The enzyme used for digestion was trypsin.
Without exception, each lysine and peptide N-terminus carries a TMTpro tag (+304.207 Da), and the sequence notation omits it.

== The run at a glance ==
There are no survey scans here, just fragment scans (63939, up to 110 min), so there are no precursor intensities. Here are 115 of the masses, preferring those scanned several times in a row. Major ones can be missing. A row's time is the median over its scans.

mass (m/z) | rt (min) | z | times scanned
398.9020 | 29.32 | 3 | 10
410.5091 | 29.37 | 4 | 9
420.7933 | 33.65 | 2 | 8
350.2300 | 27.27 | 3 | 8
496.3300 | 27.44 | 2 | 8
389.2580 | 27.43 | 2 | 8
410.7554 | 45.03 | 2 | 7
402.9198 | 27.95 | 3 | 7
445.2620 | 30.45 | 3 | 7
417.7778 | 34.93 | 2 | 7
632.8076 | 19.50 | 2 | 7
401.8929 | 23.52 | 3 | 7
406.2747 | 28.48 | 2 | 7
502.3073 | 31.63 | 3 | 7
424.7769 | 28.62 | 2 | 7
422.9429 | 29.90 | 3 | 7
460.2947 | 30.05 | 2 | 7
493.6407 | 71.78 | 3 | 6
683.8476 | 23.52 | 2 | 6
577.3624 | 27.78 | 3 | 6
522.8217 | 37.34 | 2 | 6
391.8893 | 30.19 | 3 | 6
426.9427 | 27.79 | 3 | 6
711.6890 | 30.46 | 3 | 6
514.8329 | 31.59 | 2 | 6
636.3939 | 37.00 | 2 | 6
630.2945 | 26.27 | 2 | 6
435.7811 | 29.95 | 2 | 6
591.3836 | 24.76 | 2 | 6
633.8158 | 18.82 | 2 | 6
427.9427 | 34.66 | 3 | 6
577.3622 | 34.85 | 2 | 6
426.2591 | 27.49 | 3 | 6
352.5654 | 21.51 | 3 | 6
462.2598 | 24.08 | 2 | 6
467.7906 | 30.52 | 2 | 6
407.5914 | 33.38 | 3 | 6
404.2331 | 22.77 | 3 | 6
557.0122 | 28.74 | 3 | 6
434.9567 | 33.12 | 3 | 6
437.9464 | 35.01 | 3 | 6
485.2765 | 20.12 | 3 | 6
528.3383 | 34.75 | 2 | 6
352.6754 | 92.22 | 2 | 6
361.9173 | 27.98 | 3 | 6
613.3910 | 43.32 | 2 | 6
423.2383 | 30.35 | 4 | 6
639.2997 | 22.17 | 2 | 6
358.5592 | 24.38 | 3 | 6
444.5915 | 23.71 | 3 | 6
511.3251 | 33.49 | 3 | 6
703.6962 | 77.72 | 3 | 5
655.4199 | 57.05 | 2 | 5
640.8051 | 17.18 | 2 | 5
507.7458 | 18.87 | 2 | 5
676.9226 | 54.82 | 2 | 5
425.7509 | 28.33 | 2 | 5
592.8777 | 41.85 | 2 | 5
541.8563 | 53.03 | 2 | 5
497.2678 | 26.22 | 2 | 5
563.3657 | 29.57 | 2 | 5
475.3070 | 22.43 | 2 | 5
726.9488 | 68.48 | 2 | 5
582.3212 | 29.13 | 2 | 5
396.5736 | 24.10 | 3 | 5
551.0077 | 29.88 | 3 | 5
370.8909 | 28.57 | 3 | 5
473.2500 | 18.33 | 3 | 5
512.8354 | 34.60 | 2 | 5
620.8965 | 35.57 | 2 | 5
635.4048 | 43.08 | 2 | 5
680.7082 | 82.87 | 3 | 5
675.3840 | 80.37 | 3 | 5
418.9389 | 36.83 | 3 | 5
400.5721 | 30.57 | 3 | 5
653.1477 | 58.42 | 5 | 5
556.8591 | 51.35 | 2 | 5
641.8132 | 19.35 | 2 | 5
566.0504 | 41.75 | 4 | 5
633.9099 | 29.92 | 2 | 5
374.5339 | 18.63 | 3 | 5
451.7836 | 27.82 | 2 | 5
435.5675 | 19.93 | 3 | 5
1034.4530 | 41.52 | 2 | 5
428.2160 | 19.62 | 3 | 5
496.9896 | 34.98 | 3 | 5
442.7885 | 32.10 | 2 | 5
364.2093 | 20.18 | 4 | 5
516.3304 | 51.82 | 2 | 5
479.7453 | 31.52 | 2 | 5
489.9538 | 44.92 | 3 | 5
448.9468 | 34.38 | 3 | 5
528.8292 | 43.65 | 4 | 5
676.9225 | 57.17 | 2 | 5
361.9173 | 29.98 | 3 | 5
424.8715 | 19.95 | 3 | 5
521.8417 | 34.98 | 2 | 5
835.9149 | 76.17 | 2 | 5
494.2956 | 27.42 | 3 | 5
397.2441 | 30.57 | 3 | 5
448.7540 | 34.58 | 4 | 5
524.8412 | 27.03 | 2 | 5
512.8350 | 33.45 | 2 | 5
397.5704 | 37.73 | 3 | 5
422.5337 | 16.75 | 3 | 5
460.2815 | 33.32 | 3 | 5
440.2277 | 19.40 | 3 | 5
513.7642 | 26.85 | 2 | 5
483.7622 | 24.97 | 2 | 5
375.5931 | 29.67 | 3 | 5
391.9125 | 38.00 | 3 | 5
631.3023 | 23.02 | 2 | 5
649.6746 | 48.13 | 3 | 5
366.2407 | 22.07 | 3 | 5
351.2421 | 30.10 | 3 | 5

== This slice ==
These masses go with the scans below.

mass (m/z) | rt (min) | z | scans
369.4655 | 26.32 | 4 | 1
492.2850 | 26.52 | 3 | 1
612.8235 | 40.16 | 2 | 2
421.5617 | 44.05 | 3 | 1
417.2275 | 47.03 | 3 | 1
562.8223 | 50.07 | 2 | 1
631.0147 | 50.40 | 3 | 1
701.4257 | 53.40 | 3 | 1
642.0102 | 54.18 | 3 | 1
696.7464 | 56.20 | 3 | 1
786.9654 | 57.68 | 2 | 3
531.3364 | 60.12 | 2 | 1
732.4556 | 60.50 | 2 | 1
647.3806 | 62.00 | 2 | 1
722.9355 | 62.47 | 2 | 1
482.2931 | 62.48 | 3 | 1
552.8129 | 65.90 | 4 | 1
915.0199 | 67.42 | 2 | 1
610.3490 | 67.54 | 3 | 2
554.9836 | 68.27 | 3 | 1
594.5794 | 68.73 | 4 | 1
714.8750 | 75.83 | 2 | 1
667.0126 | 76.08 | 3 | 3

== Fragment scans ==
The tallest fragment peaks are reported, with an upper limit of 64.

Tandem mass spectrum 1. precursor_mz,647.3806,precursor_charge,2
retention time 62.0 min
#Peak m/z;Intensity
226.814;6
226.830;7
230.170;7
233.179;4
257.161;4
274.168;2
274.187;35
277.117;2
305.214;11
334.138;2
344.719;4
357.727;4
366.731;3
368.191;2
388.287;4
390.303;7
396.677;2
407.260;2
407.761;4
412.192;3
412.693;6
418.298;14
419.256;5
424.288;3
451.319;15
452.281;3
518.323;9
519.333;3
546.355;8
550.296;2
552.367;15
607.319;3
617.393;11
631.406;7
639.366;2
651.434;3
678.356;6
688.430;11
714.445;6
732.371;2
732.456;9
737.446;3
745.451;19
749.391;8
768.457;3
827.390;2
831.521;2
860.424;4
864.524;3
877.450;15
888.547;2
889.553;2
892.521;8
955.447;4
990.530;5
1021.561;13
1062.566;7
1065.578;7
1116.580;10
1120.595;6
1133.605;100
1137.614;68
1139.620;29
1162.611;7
Assignments: 274.187 y2 +VR, 418.298 b1 +L, 546.355 b2 +Q, 617.393 b3 +A, 688.430 b4 +A, 745.451 b5 +G, 892.521 b6 +F, 257.161 y2-NH3, 390.303 a1, 864.524 a6, 305.214 tag ion
Plausible peptides:
#1 LQAAGFQVR	0.80

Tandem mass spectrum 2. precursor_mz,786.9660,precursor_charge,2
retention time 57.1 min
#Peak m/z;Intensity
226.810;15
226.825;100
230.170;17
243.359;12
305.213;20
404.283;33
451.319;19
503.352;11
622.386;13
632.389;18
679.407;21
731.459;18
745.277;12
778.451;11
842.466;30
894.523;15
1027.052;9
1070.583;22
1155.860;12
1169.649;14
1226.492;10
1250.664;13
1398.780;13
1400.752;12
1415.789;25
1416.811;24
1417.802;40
Assignments: 451.319 y1 +K, 622.386 y3 +NG, 679.407 y4 +G, 842.466 y5 +Y, 1070.583 y7 +EV, 1169.649 y8 +V, 404.283 b1 +V, 503.352 b2 +V, 632.389 b3 +E, 731.459 b4 +V, 894.523 b5 +Y, 778.451 p-NH3++, 305.213 tag ion
Plausible peptides:
#1 VVEVYGNGK	0.99

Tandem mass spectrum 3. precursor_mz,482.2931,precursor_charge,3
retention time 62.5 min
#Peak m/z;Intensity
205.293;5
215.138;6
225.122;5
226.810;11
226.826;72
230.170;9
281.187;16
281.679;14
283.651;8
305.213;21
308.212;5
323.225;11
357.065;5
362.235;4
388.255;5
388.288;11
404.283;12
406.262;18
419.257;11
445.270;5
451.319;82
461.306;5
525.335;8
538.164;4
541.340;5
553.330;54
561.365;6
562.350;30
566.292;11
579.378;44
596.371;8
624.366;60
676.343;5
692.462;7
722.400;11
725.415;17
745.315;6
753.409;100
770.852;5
Assignments: 451.319 y1 +K, 579.378 y2 +Q, 692.462 y3 +L, 406.262 b1 +T, 553.330 b2 +F, 624.366 b3 +A, 753.409 b4 +E, 561.365 y2-H2O, 562.350 y2-NH3, 281.679 y2-NH3++, 525.335 a2, 596.371 a3, 725.415 a4, 305.213 tag ion
Plausible peptides:
#1 TFAELQK	0.98

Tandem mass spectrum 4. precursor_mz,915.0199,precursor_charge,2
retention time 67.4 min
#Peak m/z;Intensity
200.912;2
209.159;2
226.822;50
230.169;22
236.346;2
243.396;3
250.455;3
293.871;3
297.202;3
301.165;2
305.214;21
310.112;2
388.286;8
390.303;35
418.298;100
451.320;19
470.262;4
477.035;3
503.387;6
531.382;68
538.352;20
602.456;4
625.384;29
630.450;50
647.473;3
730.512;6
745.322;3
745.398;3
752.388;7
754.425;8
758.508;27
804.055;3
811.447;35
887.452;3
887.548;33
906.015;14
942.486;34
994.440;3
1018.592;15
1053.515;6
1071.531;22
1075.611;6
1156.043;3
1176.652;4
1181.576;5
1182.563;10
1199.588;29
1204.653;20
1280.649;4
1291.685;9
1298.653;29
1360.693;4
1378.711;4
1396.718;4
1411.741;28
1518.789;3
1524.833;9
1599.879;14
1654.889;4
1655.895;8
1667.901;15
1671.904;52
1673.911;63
Assignments: 451.320 y1 +K, 538.352 y2 +S, 625.384 y3 +S, 754.425 y4 +E, 811.447 y5 +G, 942.486 y6 +M, 1071.531 y7 +E, 1199.588 y8 +Q, 1298.653 y9 +V, 1411.741 y10 +I, 418.298 b1 +I, 531.382 b2 +I, 630.450 b3 +V, 758.508 b4 +Q, 887.548 b5 +E, 1018.592 b6 +M, 1075.611 b7 +G, 1204.653 b8 +E, 1291.685 b9 +S, 1378.711 b10 +S, 1053.515 y7-H2O, 1181.576 y8-H2O, 1182.563 y8-NH3, 1280.649 y9-H2O, 390.303 a1, 503.387 a2, 602.456 a3, 730.512 a4, 1176.652 a8, 906.015 p-H2O++, 470.262 int IVQE, 305.214 tag ion
Plausible peptides:
#1 IIVQEMGESSK	0.99

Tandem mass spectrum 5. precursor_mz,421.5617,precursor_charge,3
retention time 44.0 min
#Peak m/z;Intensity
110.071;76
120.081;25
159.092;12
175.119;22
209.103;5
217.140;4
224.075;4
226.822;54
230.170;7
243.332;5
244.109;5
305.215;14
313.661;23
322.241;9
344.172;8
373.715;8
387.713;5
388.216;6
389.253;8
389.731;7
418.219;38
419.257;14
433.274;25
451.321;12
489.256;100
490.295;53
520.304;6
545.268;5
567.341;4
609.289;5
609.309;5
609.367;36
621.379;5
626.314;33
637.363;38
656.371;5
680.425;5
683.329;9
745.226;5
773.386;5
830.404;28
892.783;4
Assignments: 175.119 y1 +R, 418.219 y3 +GW, 489.256 y4 +A, 626.314 y5 +H, 313.661 y5++, 773.386 y6 +F, 830.404 y7 +G, 433.274 b1 +Q, 490.295 b2 +G, 637.363 b3 +F, 387.713 b4++ +H, 344.172 y2-NH3, 609.289 y5-NH3, 609.367 a3, 209.103 int HA, 244.109 int GW, 110.071 H immonium, 120.081 F immonium, 159.092 W immonium, 305.215 tag ion
Plausible peptides:
#1 QGFHAGWR	0.99

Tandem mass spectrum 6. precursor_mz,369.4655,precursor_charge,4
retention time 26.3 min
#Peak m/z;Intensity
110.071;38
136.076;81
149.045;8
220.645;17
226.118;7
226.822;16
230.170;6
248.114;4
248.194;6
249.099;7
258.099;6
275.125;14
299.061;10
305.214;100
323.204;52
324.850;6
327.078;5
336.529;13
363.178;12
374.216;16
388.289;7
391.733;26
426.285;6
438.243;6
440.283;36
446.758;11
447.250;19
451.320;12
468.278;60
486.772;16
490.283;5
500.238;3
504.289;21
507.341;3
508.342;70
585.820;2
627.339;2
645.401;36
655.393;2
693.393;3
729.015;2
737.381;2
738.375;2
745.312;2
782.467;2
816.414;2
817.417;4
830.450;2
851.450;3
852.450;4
Assignments: 451.320 y1 +K, 508.342 y2 +G, 645.401 y3 +H, 323.204 y3++, 782.467 y4 +H, 391.733 y4++, 504.289 y6++ +PQ, 336.529 y6+++, 468.278 b1 +Y, 693.393 b3 +PQ, 830.450 b4 +H, 447.250 y5-NH3++, 440.283 a1, 226.118 int PQ, 275.125 int HH, 363.178 int PQH, 500.238 int PQHH, 110.071 H immonium, 136.076 Y immonium, 305.214 tag ion
Plausible peptides:
#1 YPQHHGK	0.99

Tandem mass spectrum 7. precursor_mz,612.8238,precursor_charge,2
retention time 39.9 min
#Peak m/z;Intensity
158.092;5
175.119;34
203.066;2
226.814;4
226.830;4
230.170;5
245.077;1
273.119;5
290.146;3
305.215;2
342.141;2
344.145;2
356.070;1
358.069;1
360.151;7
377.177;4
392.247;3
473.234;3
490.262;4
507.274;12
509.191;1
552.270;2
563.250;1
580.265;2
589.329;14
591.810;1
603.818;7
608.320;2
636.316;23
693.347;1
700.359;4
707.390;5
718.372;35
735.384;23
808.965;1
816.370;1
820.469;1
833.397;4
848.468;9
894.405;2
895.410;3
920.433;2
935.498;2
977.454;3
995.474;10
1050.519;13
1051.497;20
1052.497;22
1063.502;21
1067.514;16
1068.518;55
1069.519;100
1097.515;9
Assignments: 175.119 y1 +R, 290.146 y2 +D, 377.177 y3 +S, 490.262 y4 +L, 589.329 y5 +V, 718.372 y6 +E, 833.397 y7 +D, 392.247 b1 +S, 507.274 b2 +D, 636.316 b3 +E, 735.384 b4 +V, 848.468 b5 +L, 935.498 b6 +S, 1050.519 b7 +D, 158.092 y1-NH3, 273.119 y2-NH3, 360.151 y3-NH3, 473.234 y4-NH3, 700.359 y6-H2O, 816.370 y7-NH3, 608.320 a3, 707.390 a4, 820.469 a5, 603.818 p-H2O++, 203.066 int SD, 245.077 int DE, 344.145 int DEV, 305.215 tag ion
Plausible peptides:
#1 SDEVLSDR	0.99

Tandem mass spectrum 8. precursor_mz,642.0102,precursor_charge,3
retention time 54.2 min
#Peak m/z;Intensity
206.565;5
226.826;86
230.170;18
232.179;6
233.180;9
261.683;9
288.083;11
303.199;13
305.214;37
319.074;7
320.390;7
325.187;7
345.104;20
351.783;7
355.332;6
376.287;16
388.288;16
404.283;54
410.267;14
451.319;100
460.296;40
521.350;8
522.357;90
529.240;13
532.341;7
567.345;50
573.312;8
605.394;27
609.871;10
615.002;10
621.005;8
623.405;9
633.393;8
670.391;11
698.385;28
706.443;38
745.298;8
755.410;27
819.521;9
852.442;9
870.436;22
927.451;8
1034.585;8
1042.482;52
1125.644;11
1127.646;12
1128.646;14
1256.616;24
Assignments: 451.319 y1 +K, 522.357 y2 +A, 261.683 y2++, 623.405 y3 +T, 404.283 b1 +V, 567.345 b2 +Y, 698.385 b3 +M, 755.410 b4 +G, 605.394 y3-H2O, 303.199 y3-H2O++, 706.443 y4-CH4SO, 819.521 y5-CH4SO, 376.287 a1, 670.391 a3, 305.214 tag ion
Plausible peptides:
#1 VYMGNGDIM(ox)TAK	0.99

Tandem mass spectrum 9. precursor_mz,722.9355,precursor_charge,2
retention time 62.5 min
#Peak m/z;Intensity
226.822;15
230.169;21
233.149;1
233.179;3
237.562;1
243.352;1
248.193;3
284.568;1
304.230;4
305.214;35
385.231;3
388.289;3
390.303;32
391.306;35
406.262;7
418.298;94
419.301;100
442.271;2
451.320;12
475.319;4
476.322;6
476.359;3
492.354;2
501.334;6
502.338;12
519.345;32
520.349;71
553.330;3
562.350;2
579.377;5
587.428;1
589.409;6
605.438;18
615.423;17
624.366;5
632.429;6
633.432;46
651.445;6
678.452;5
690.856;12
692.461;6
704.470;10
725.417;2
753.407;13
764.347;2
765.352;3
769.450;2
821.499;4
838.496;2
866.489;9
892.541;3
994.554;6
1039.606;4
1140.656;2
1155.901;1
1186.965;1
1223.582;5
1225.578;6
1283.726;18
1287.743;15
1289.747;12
The same neutral mass as scan 3, in a different charge state and at about the same time. The peaks in common include that scan's b1, b2, b3, b4, y1, y2 and y3.
Assignments: 451.320 y1 +K, 579.377 y2 +Q, 692.461 y3 +L, 821.499 y4 +E, 892.541 y5 +A, 1039.606 y6 +F, 406.262 b1 +T, 553.330 b2 +F, 624.366 b3 +A, 753.407 b4 +E, 866.489 b5 +L, 994.554 b6 +Q, 562.350 y2-NH3, 725.417 a4, 838.496 a5, 305.214 tag ion
Plausible peptides:
#1 TFAELQK	0.90

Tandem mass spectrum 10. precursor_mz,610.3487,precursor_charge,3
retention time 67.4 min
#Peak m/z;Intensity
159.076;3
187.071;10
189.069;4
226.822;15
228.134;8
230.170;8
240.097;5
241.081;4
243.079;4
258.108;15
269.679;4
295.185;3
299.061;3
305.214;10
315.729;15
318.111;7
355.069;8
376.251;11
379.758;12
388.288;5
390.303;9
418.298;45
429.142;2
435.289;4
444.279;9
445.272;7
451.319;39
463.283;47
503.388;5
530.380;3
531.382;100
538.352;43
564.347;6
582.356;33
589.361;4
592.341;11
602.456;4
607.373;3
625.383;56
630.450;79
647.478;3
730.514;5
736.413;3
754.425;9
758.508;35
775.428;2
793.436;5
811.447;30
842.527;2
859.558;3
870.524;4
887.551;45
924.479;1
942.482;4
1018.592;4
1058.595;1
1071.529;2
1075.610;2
The same neutral mass as scan 4, in a different charge state and at about the same time. Recurring here: that scan's b7, y1, y2, y3, y4, y5, y6 and y7.
Assignments: 451.319 y1 +K, 538.352 y2 +S, 269.679 y2++, 625.383 y3 +S, 754.425 y4 +E, 811.447 y5 +G, 942.482 y6 +M, 1071.529 y7 +E, 418.298 b1 +I, 531.382 b2 +I, 630.450 b3 +V, 758.508 b4 +Q, 887.551 b5 +E, 1018.592 b6 +M, 1075.610 b7 +G, 607.373 y3-H2O, 736.413 y4-H2O, 793.436 y5-H2O, 924.479 y6-H2O, 870.524 b5-NH3, 1058.595 b7-NH3, 390.303 a1, 503.388 a2, 602.456 a3, 730.514 a4, 859.558 a5, 159.076 int GE-CO, 187.071 int GE, 189.069 int MG, 228.134 int VQ, 240.097 int QE-H2O, 258.108 int QE, 318.111 int EMG, 305.214 tag ion
Plausible peptides:
#1 IIVQEMGESSK	0.99

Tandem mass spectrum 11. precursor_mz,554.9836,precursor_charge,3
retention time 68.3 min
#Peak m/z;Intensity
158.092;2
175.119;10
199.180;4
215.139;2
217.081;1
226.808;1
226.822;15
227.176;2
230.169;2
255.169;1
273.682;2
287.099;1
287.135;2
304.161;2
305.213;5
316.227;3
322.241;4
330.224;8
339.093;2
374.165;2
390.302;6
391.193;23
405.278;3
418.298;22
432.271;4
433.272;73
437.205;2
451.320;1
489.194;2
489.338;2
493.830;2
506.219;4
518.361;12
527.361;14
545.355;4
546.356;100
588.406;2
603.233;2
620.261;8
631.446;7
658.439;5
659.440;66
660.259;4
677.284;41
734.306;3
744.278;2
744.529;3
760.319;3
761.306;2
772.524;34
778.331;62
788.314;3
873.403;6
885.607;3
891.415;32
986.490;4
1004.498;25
Assignments: 175.119 y1 +R, 304.161 y2 +E, 391.193 y3 +S, 506.219 y4 +D, 620.261 y5 +N, 677.284 y6 +G, 778.331 y7 +T, 891.415 y8 +L, 1004.498 y9 +L, 433.272 b1 +Q, 546.356 b2 +I, 659.440 b3 +I, 772.524 b4 +L, 885.607 b5 +L, 158.092 y1-NH3, 287.135 y2-NH3, 374.165 y3-NH3, 489.194 y4-NH3, 603.233 y5-NH3, 660.259 y6-NH3, 760.319 y7-H2O, 761.306 y7-NH3, 873.403 y8-H2O, 437.205 y8-H2O++, 986.490 y9-H2O, 405.278 a1, 518.361 a2, 631.446 a3, 744.529 a4, 199.180 int II-CO, 215.139 int LT, 217.081 int SE, 227.176 int II, 287.099 int GND, 305.213 tag ion
Plausible peptides:
#1 QIILLTGNDSER	0.99

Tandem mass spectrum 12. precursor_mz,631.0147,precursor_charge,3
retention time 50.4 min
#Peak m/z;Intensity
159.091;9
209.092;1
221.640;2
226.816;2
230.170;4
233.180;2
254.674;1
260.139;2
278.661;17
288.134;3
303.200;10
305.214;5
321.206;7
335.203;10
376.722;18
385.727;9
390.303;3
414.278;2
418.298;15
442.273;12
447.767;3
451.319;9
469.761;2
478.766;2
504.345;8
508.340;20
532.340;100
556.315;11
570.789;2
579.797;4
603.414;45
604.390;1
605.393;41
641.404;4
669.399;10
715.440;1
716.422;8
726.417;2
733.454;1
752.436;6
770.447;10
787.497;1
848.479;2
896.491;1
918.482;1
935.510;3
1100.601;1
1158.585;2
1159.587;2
Assignments: 451.319 y1 +K, 508.340 y2 +G, 254.674 y2++, 605.393 y3 +P, 303.200 y3++, 733.454 y4 +Q, 848.479 y5 +D, 935.510 y6 +S, 442.273 b1 +H, 221.640 b1++, 556.315 b2 +N, 278.661 b2++, 669.399 b3 +L, 335.203 b3++, 770.447 b4 +T, 385.727 b4++, 478.766 b5++ +W, 1158.585 b7 +SD, 579.797 b7++, 715.440 y4-H2O, 716.422 y4-NH3, 918.482 y6-NH3, 752.436 b4-H2O, 376.722 b4-H2O++, 469.761 b5-H2O++, 570.789 b7-H2O++, 414.278 a1, 641.404 a3, 260.139 int TW-CO, 288.134 int TW, 159.091 W immonium, 305.214 tag ion, 1159.587 b7 isotope
Plausible peptides:
#1 HNLTWSDQPGK	0.99

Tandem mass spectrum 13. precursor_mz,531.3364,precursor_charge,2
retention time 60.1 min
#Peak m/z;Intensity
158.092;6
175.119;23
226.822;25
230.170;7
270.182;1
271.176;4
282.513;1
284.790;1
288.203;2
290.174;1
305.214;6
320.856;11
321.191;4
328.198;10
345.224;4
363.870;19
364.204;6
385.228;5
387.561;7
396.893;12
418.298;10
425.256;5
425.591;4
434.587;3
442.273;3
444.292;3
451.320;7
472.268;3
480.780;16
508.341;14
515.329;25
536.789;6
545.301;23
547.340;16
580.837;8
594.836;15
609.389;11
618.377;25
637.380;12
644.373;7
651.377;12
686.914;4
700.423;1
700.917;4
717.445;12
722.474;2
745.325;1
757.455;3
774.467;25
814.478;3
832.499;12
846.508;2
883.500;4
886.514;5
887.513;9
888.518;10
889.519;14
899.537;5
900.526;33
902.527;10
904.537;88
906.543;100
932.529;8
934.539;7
Assignments: 175.119 y1 +R, 288.203 y2 +L, 345.224 y3 +G, 444.292 y4 +V, 515.329 y5 +A, 644.373 y6 +E, 418.298 b1 +L, 547.340 b2 +E, 618.377 b3 +A, 717.445 b4 +V, 774.467 b5 +G, 158.092 y1-NH3, 271.176 y2-NH3, 328.198 y3-NH3, 270.182 int VGL, 305.214 tag ion
Plausible peptides:
#1 LEAVGLR	0.99

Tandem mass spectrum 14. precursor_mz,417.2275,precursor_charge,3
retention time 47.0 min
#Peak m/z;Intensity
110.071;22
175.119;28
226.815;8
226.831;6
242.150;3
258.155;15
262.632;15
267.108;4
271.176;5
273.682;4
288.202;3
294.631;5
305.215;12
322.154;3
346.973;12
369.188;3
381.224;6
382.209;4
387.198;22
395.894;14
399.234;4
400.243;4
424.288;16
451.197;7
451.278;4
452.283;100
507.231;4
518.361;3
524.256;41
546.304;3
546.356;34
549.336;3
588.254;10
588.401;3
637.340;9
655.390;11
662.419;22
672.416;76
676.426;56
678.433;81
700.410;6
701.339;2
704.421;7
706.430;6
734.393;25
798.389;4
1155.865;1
Assignments: 175.119 y1 +R, 322.154 y2 +M(ox), 451.197 y3 +E, 588.254 y4 +H, 294.631 y4++, 701.339 y5 +L, 798.389 y6 +P, 452.283 b1 +F, 549.336 b2 +P, 662.419 b3 +L, 400.243 b4++ +H, 258.155 y2-CH4SO, 387.198 y3-CH4SO, 524.256 y4-CH4SO, 262.632 y4-CH4SO++, 637.340 y5-CH4SO, 734.393 y6-CH4SO, 424.288 a1, 395.894 p-CH4SO+++, 110.071 H immonium, 305.215 tag ion
Plausible peptides:
#1 FPLHEM(ox)R	0.99

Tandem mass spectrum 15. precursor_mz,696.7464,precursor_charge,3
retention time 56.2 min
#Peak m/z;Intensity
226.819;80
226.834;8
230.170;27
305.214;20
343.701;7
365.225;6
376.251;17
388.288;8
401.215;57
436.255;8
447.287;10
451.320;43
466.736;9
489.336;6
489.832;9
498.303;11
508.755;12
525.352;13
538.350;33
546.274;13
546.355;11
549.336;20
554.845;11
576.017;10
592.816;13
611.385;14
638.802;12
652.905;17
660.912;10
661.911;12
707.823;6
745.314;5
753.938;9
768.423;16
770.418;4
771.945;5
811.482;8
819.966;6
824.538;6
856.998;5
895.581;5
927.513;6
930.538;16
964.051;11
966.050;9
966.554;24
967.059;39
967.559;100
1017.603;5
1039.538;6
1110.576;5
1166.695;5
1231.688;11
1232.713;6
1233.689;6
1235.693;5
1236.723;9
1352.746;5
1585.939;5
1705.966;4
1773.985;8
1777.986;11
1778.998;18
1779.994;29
Assignments: 451.320 y1 +K, 768.423 y4 +GEM, 1039.538 y7 +AAE, 1110.576 y8 +A, 771.945 y9++ +K, 856.998 y11++ +AV, 376.251 b1 +A, 447.287 b2 +A, 546.355 b3 +V, 489.832 b4++ +K, 525.352 b5++ +A, 660.912 b8++ +AAE, 753.938 b10++ +GE, 305.214 tag ion
Plausible peptides:
#1 AAVKAAAEGEMK	0.99

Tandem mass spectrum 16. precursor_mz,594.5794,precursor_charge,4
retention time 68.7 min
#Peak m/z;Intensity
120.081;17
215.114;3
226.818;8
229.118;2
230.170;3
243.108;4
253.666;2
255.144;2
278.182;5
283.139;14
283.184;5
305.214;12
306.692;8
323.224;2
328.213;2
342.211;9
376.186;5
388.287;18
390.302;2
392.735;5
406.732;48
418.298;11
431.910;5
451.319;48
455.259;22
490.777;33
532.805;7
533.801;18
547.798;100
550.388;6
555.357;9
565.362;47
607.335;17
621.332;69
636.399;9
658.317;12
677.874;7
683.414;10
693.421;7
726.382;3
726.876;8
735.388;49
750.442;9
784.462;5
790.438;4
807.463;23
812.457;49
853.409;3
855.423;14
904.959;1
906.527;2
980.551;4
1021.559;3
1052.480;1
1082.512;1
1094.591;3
Assignments: 451.319 y1 +K, 565.362 y2 +N, 283.184 y2++, 636.399 y3 +A, 693.421 y4 +G, 750.442 y5 +G, 807.463 y6 +G, 906.527 y7 +V, 1021.559 y8 +D, 418.298 b1 +L, 555.357 b2 +H, 278.182 b2++, 306.692 b3++ +G, 683.414 b4 +A, 342.211 b4++, 812.457 b5 +E, 406.732 b5++, 455.259 b6++ +P, 980.551 b7 +A, 490.777 b7++, 1094.591 b8 +N, 547.798 b8++, 621.332 b9++ +F, 677.874 b10++ +L, 735.388 b11++ +D, 790.438 y6-NH3, 726.382 b11-H2O++, 726.876 b11-NH3++, 390.302 a1, 784.462 a5, 229.118 int LD, 243.108 int GAN, 283.139 int PAN, 376.186 int FLD, 658.317 int PANFLD, 120.081 F immonium, 305.214 tag ion
Plausible peptides:
#1 LHGAEPANFLDVGGGANK	0.99

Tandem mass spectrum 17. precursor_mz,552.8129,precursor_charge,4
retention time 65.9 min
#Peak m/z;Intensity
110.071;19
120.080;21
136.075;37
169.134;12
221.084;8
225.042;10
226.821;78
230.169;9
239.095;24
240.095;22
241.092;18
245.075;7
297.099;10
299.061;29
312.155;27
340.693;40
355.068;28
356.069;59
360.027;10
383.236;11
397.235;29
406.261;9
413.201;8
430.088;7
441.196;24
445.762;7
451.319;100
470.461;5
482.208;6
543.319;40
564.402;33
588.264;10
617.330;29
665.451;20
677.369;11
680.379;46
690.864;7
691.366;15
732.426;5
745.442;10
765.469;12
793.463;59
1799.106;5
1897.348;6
Assignments: 451.319 y1 +K, 564.402 y2 +L, 665.451 y3 +T, 406.261 b1 +T, 543.319 b2 +H, 680.379 b3 +H, 340.693 b3++, 793.463 b4 +I, 397.235 b4++, 445.762 b5++ +P, 617.330 b8++ +VDE, 690.864 b9++ +F, 765.469 a4, 245.075 int DE, 312.155 int PVD, 441.196 int PVDE, 588.264 int PVDEF, 110.071 H immonium, 120.080 F immonium, 136.075 Y immonium
Plausible peptides:
#1 THHIPVDEFYTLK	0.99

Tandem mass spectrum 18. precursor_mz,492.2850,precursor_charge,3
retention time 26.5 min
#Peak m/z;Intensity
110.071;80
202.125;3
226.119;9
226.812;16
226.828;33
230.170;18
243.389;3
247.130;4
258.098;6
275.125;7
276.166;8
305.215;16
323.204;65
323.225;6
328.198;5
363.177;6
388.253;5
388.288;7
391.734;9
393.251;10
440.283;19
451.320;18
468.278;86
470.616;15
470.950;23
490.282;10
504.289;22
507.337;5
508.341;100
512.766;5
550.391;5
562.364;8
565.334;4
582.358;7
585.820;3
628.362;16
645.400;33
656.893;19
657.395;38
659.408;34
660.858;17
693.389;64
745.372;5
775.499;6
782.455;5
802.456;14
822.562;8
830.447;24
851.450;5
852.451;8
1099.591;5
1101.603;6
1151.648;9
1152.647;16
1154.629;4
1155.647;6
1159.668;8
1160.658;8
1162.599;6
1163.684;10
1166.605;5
The same neutral mass as scan 6, at another charge and at about the same time. Recurring here: scan 6's b4, y1, y2, y3, y3++, y4, y4++ and y6++.
Assignments: 451.320 y1 +K, 508.341 y2 +G, 645.400 y3 +H, 323.204 y3++, 782.455 y4 +H, 391.734 y4++, 504.289 y6++ +PQ, 468.278 b1 +Y, 565.334 b2 +P, 693.389 b3 +Q, 830.447 b4 +H, 512.766 b6++ +HG, 440.283 a1, 802.456 a4, 226.119 int PQ, 247.130 int HH-CO, 275.125 int HH, 363.177 int PQH, 110.071 H immonium, 305.215 tag ion
Plausible peptides:
#1 YPQHHGK	0.99

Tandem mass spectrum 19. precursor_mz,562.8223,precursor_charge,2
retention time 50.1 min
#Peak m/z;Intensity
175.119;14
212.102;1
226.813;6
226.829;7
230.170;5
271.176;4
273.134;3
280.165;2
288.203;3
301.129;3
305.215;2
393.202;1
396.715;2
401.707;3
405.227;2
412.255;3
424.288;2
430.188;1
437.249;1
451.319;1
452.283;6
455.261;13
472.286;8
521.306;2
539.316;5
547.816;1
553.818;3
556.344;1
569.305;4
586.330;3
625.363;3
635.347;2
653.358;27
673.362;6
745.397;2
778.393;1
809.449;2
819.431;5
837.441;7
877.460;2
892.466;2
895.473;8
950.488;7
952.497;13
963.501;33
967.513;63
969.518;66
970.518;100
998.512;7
Assignments: 175.119 y1 +R, 288.203 y2 +L, 472.286 y4 +PS, 586.330 y5 +N, 673.362 y6 +S, 452.283 b1 +F, 539.316 b2 +S, 653.358 b3 +N, 837.441 b5 +PS, 271.176 y2-NH3, 455.261 y4-NH3, 569.305 y5-NH3, 521.306 b2-H2O, 635.347 b3-H2O, 819.431 b5-H2O, 424.288 a1, 625.363 a3, 809.449 a5, 553.818 p-H2O++, 305.215 tag ion
Plausible peptides:
#1 FSNPSLR	0.99

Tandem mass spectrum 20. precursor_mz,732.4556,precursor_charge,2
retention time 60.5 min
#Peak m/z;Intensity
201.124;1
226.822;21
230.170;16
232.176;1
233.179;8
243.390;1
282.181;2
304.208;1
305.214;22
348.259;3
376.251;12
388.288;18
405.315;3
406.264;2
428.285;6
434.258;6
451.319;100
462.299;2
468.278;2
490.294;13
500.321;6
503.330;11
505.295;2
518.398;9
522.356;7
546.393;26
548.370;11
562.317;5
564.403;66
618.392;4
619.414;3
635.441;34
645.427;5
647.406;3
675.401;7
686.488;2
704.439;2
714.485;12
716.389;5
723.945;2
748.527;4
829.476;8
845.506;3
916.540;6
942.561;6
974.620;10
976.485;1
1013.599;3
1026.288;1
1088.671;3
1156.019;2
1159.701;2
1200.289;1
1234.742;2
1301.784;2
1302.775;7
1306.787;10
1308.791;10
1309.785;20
Assignments: 451.319 y1 +K, 522.356 y2 +A, 635.441 y3 +L, 748.527 y4 +L, 974.620 y6 +PE, 1088.671 y7 +N, 376.251 b1 +A, 490.294 b2 +N, 716.389 b4 +PE, 829.476 b5 +L, 942.561 b6 +L, 1013.599 b7 +A, 348.259 a1, 462.299 a2, 723.945 p-NH3++, 305.214 tag ion
Plausible peptides:
#1 ANPELLAK	0.99

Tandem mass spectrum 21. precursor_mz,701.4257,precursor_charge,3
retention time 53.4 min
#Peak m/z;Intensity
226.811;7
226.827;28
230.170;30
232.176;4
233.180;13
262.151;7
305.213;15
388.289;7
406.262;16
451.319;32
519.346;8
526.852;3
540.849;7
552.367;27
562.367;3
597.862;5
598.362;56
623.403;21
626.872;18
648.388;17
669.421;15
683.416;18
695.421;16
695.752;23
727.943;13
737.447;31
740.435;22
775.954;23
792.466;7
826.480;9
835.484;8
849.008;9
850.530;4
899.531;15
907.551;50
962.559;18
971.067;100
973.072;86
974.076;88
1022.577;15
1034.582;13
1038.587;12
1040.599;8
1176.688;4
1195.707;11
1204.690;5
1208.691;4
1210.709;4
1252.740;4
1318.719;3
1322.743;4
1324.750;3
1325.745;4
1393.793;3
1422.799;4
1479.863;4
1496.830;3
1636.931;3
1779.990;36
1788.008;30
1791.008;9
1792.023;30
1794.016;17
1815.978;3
Assignments: 451.319 y1 +K, 552.367 y2 +T, 623.403 y3 +A, 737.447 y4 +N, 850.530 y5 +I, 907.551 y6 +G, 1022.577 y7 +D, 727.943 y8++ +K, 792.466 y9++ +E, 849.008 y10++ +L, 406.262 b1 +T, 519.346 b2 +L, 648.388 b3 +E, 540.849 b4++ +K, 1195.707 b5 +D, 598.362 b5++, 1252.740 b6 +G, 626.872 b6++, 683.416 b7++ +I, 1479.863 b8 +N, 740.435 b8++, 775.954 b9++ +A, 826.480 b10++ +T, 695.421 p-H2O+++, 695.752 p-NH3+++, 305.213 tag ion
Plausible peptides:
#1 TLEKDGINATK	0.99

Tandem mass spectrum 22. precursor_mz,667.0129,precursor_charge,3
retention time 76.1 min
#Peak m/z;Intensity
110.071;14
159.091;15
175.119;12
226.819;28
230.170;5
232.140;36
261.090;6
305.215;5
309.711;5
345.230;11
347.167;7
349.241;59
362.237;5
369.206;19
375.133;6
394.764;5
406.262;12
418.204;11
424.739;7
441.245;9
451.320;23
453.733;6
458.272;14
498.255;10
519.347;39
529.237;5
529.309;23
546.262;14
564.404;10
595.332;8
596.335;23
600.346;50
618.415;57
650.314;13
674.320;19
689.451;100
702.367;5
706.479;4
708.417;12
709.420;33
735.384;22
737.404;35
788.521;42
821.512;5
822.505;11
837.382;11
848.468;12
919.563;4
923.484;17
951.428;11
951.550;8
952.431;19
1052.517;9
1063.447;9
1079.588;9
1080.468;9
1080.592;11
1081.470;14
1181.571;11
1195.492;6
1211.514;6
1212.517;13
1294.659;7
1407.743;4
Assignments: 175.119 y1 +R, 232.140 y2 +G, 347.167 y3 +D, 418.204 y4 +A, 546.262 y5 +Q, 674.320 y6 +Q, 837.382 y7 +Y, 951.428 y8 +N, 1080.468 y9 +E, 1211.514 y10 +M, 406.262 b1 +T, 519.347 b2 +L, 618.415 b3 +V, 689.451 b4 +A, 788.521 b5 +V, 919.563 b6 +M, 529.237 y5-NH3, 1063.447 y9-NH3, 375.133 int MEN, 305.215 tag ion
Plausible peptides:
#1 TLVAVMENYQQADGR	0.99

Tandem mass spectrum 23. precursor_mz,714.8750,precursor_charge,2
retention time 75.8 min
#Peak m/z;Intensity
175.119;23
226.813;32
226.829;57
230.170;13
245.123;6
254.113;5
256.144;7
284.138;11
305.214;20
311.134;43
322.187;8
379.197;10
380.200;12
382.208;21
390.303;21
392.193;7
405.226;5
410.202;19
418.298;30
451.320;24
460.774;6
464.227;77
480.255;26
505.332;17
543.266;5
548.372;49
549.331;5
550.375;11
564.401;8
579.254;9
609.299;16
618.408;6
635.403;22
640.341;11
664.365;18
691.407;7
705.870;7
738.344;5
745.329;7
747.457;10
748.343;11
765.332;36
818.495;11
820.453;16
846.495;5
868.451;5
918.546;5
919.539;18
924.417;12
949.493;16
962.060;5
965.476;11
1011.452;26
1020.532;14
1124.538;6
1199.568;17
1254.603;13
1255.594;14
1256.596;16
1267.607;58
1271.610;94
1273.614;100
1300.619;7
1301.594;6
Assignments: 175.119 y1 +R, 480.255 y4 +AFS, 609.299 y5 +E, 738.344 y6 +E, 924.417 y7 +W, 1011.452 y8 +S, 418.298 b1 +I, 505.332 b2 +S, 691.407 b3 +W, 820.453 b4 +E, 949.493 b5 +E, 1020.532 b6 +A, 245.123 y2-NH3, 392.193 y3-NH3, 390.303 a1, 705.870 p-H2O++, 305.214 tag ion
Plausible peptides:
#1 ISWEEAFSR	0.99
Probably mixed in: TVLEALPAASHPMDVMR, 3+, precursor 714.72. Ions: 405.226 y3, 747.457 b4, 748.343 y6, 818.495 b5

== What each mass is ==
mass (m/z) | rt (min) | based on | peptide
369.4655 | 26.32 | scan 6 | YPQHHGK
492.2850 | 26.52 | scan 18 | YPQHHGK
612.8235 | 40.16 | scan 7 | SDEVLSDR
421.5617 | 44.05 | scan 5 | QGFHAGWR
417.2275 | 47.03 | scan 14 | FPLHEM(ox)R
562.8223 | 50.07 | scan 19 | FSNPSLR
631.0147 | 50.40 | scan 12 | HNLTWSDQPGK
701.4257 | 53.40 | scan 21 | TLEKDGINATK
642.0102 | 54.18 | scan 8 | VYMGNGDIM(ox)TAK
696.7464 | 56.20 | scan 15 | AAVKAAAEGEMK
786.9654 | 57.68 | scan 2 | VVEVYGNGK
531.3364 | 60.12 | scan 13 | LEAVGLR
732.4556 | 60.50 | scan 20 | ANPELLAK
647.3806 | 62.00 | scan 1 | LQAAGFQVR (uncertain)
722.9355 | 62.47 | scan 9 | TFAELQK
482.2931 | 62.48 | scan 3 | TFAELQK
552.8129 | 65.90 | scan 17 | THHIPVDEFYTLK
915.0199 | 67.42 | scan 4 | IIVQEMGESSK
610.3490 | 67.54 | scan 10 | IIVQEMGESSK
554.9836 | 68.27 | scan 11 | QIILLTGNDSER
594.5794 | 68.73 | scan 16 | LHGAEPANFLDVGGGANK
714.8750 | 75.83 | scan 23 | ISWEEAFSR
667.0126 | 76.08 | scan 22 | TLVAVMENYQQADGR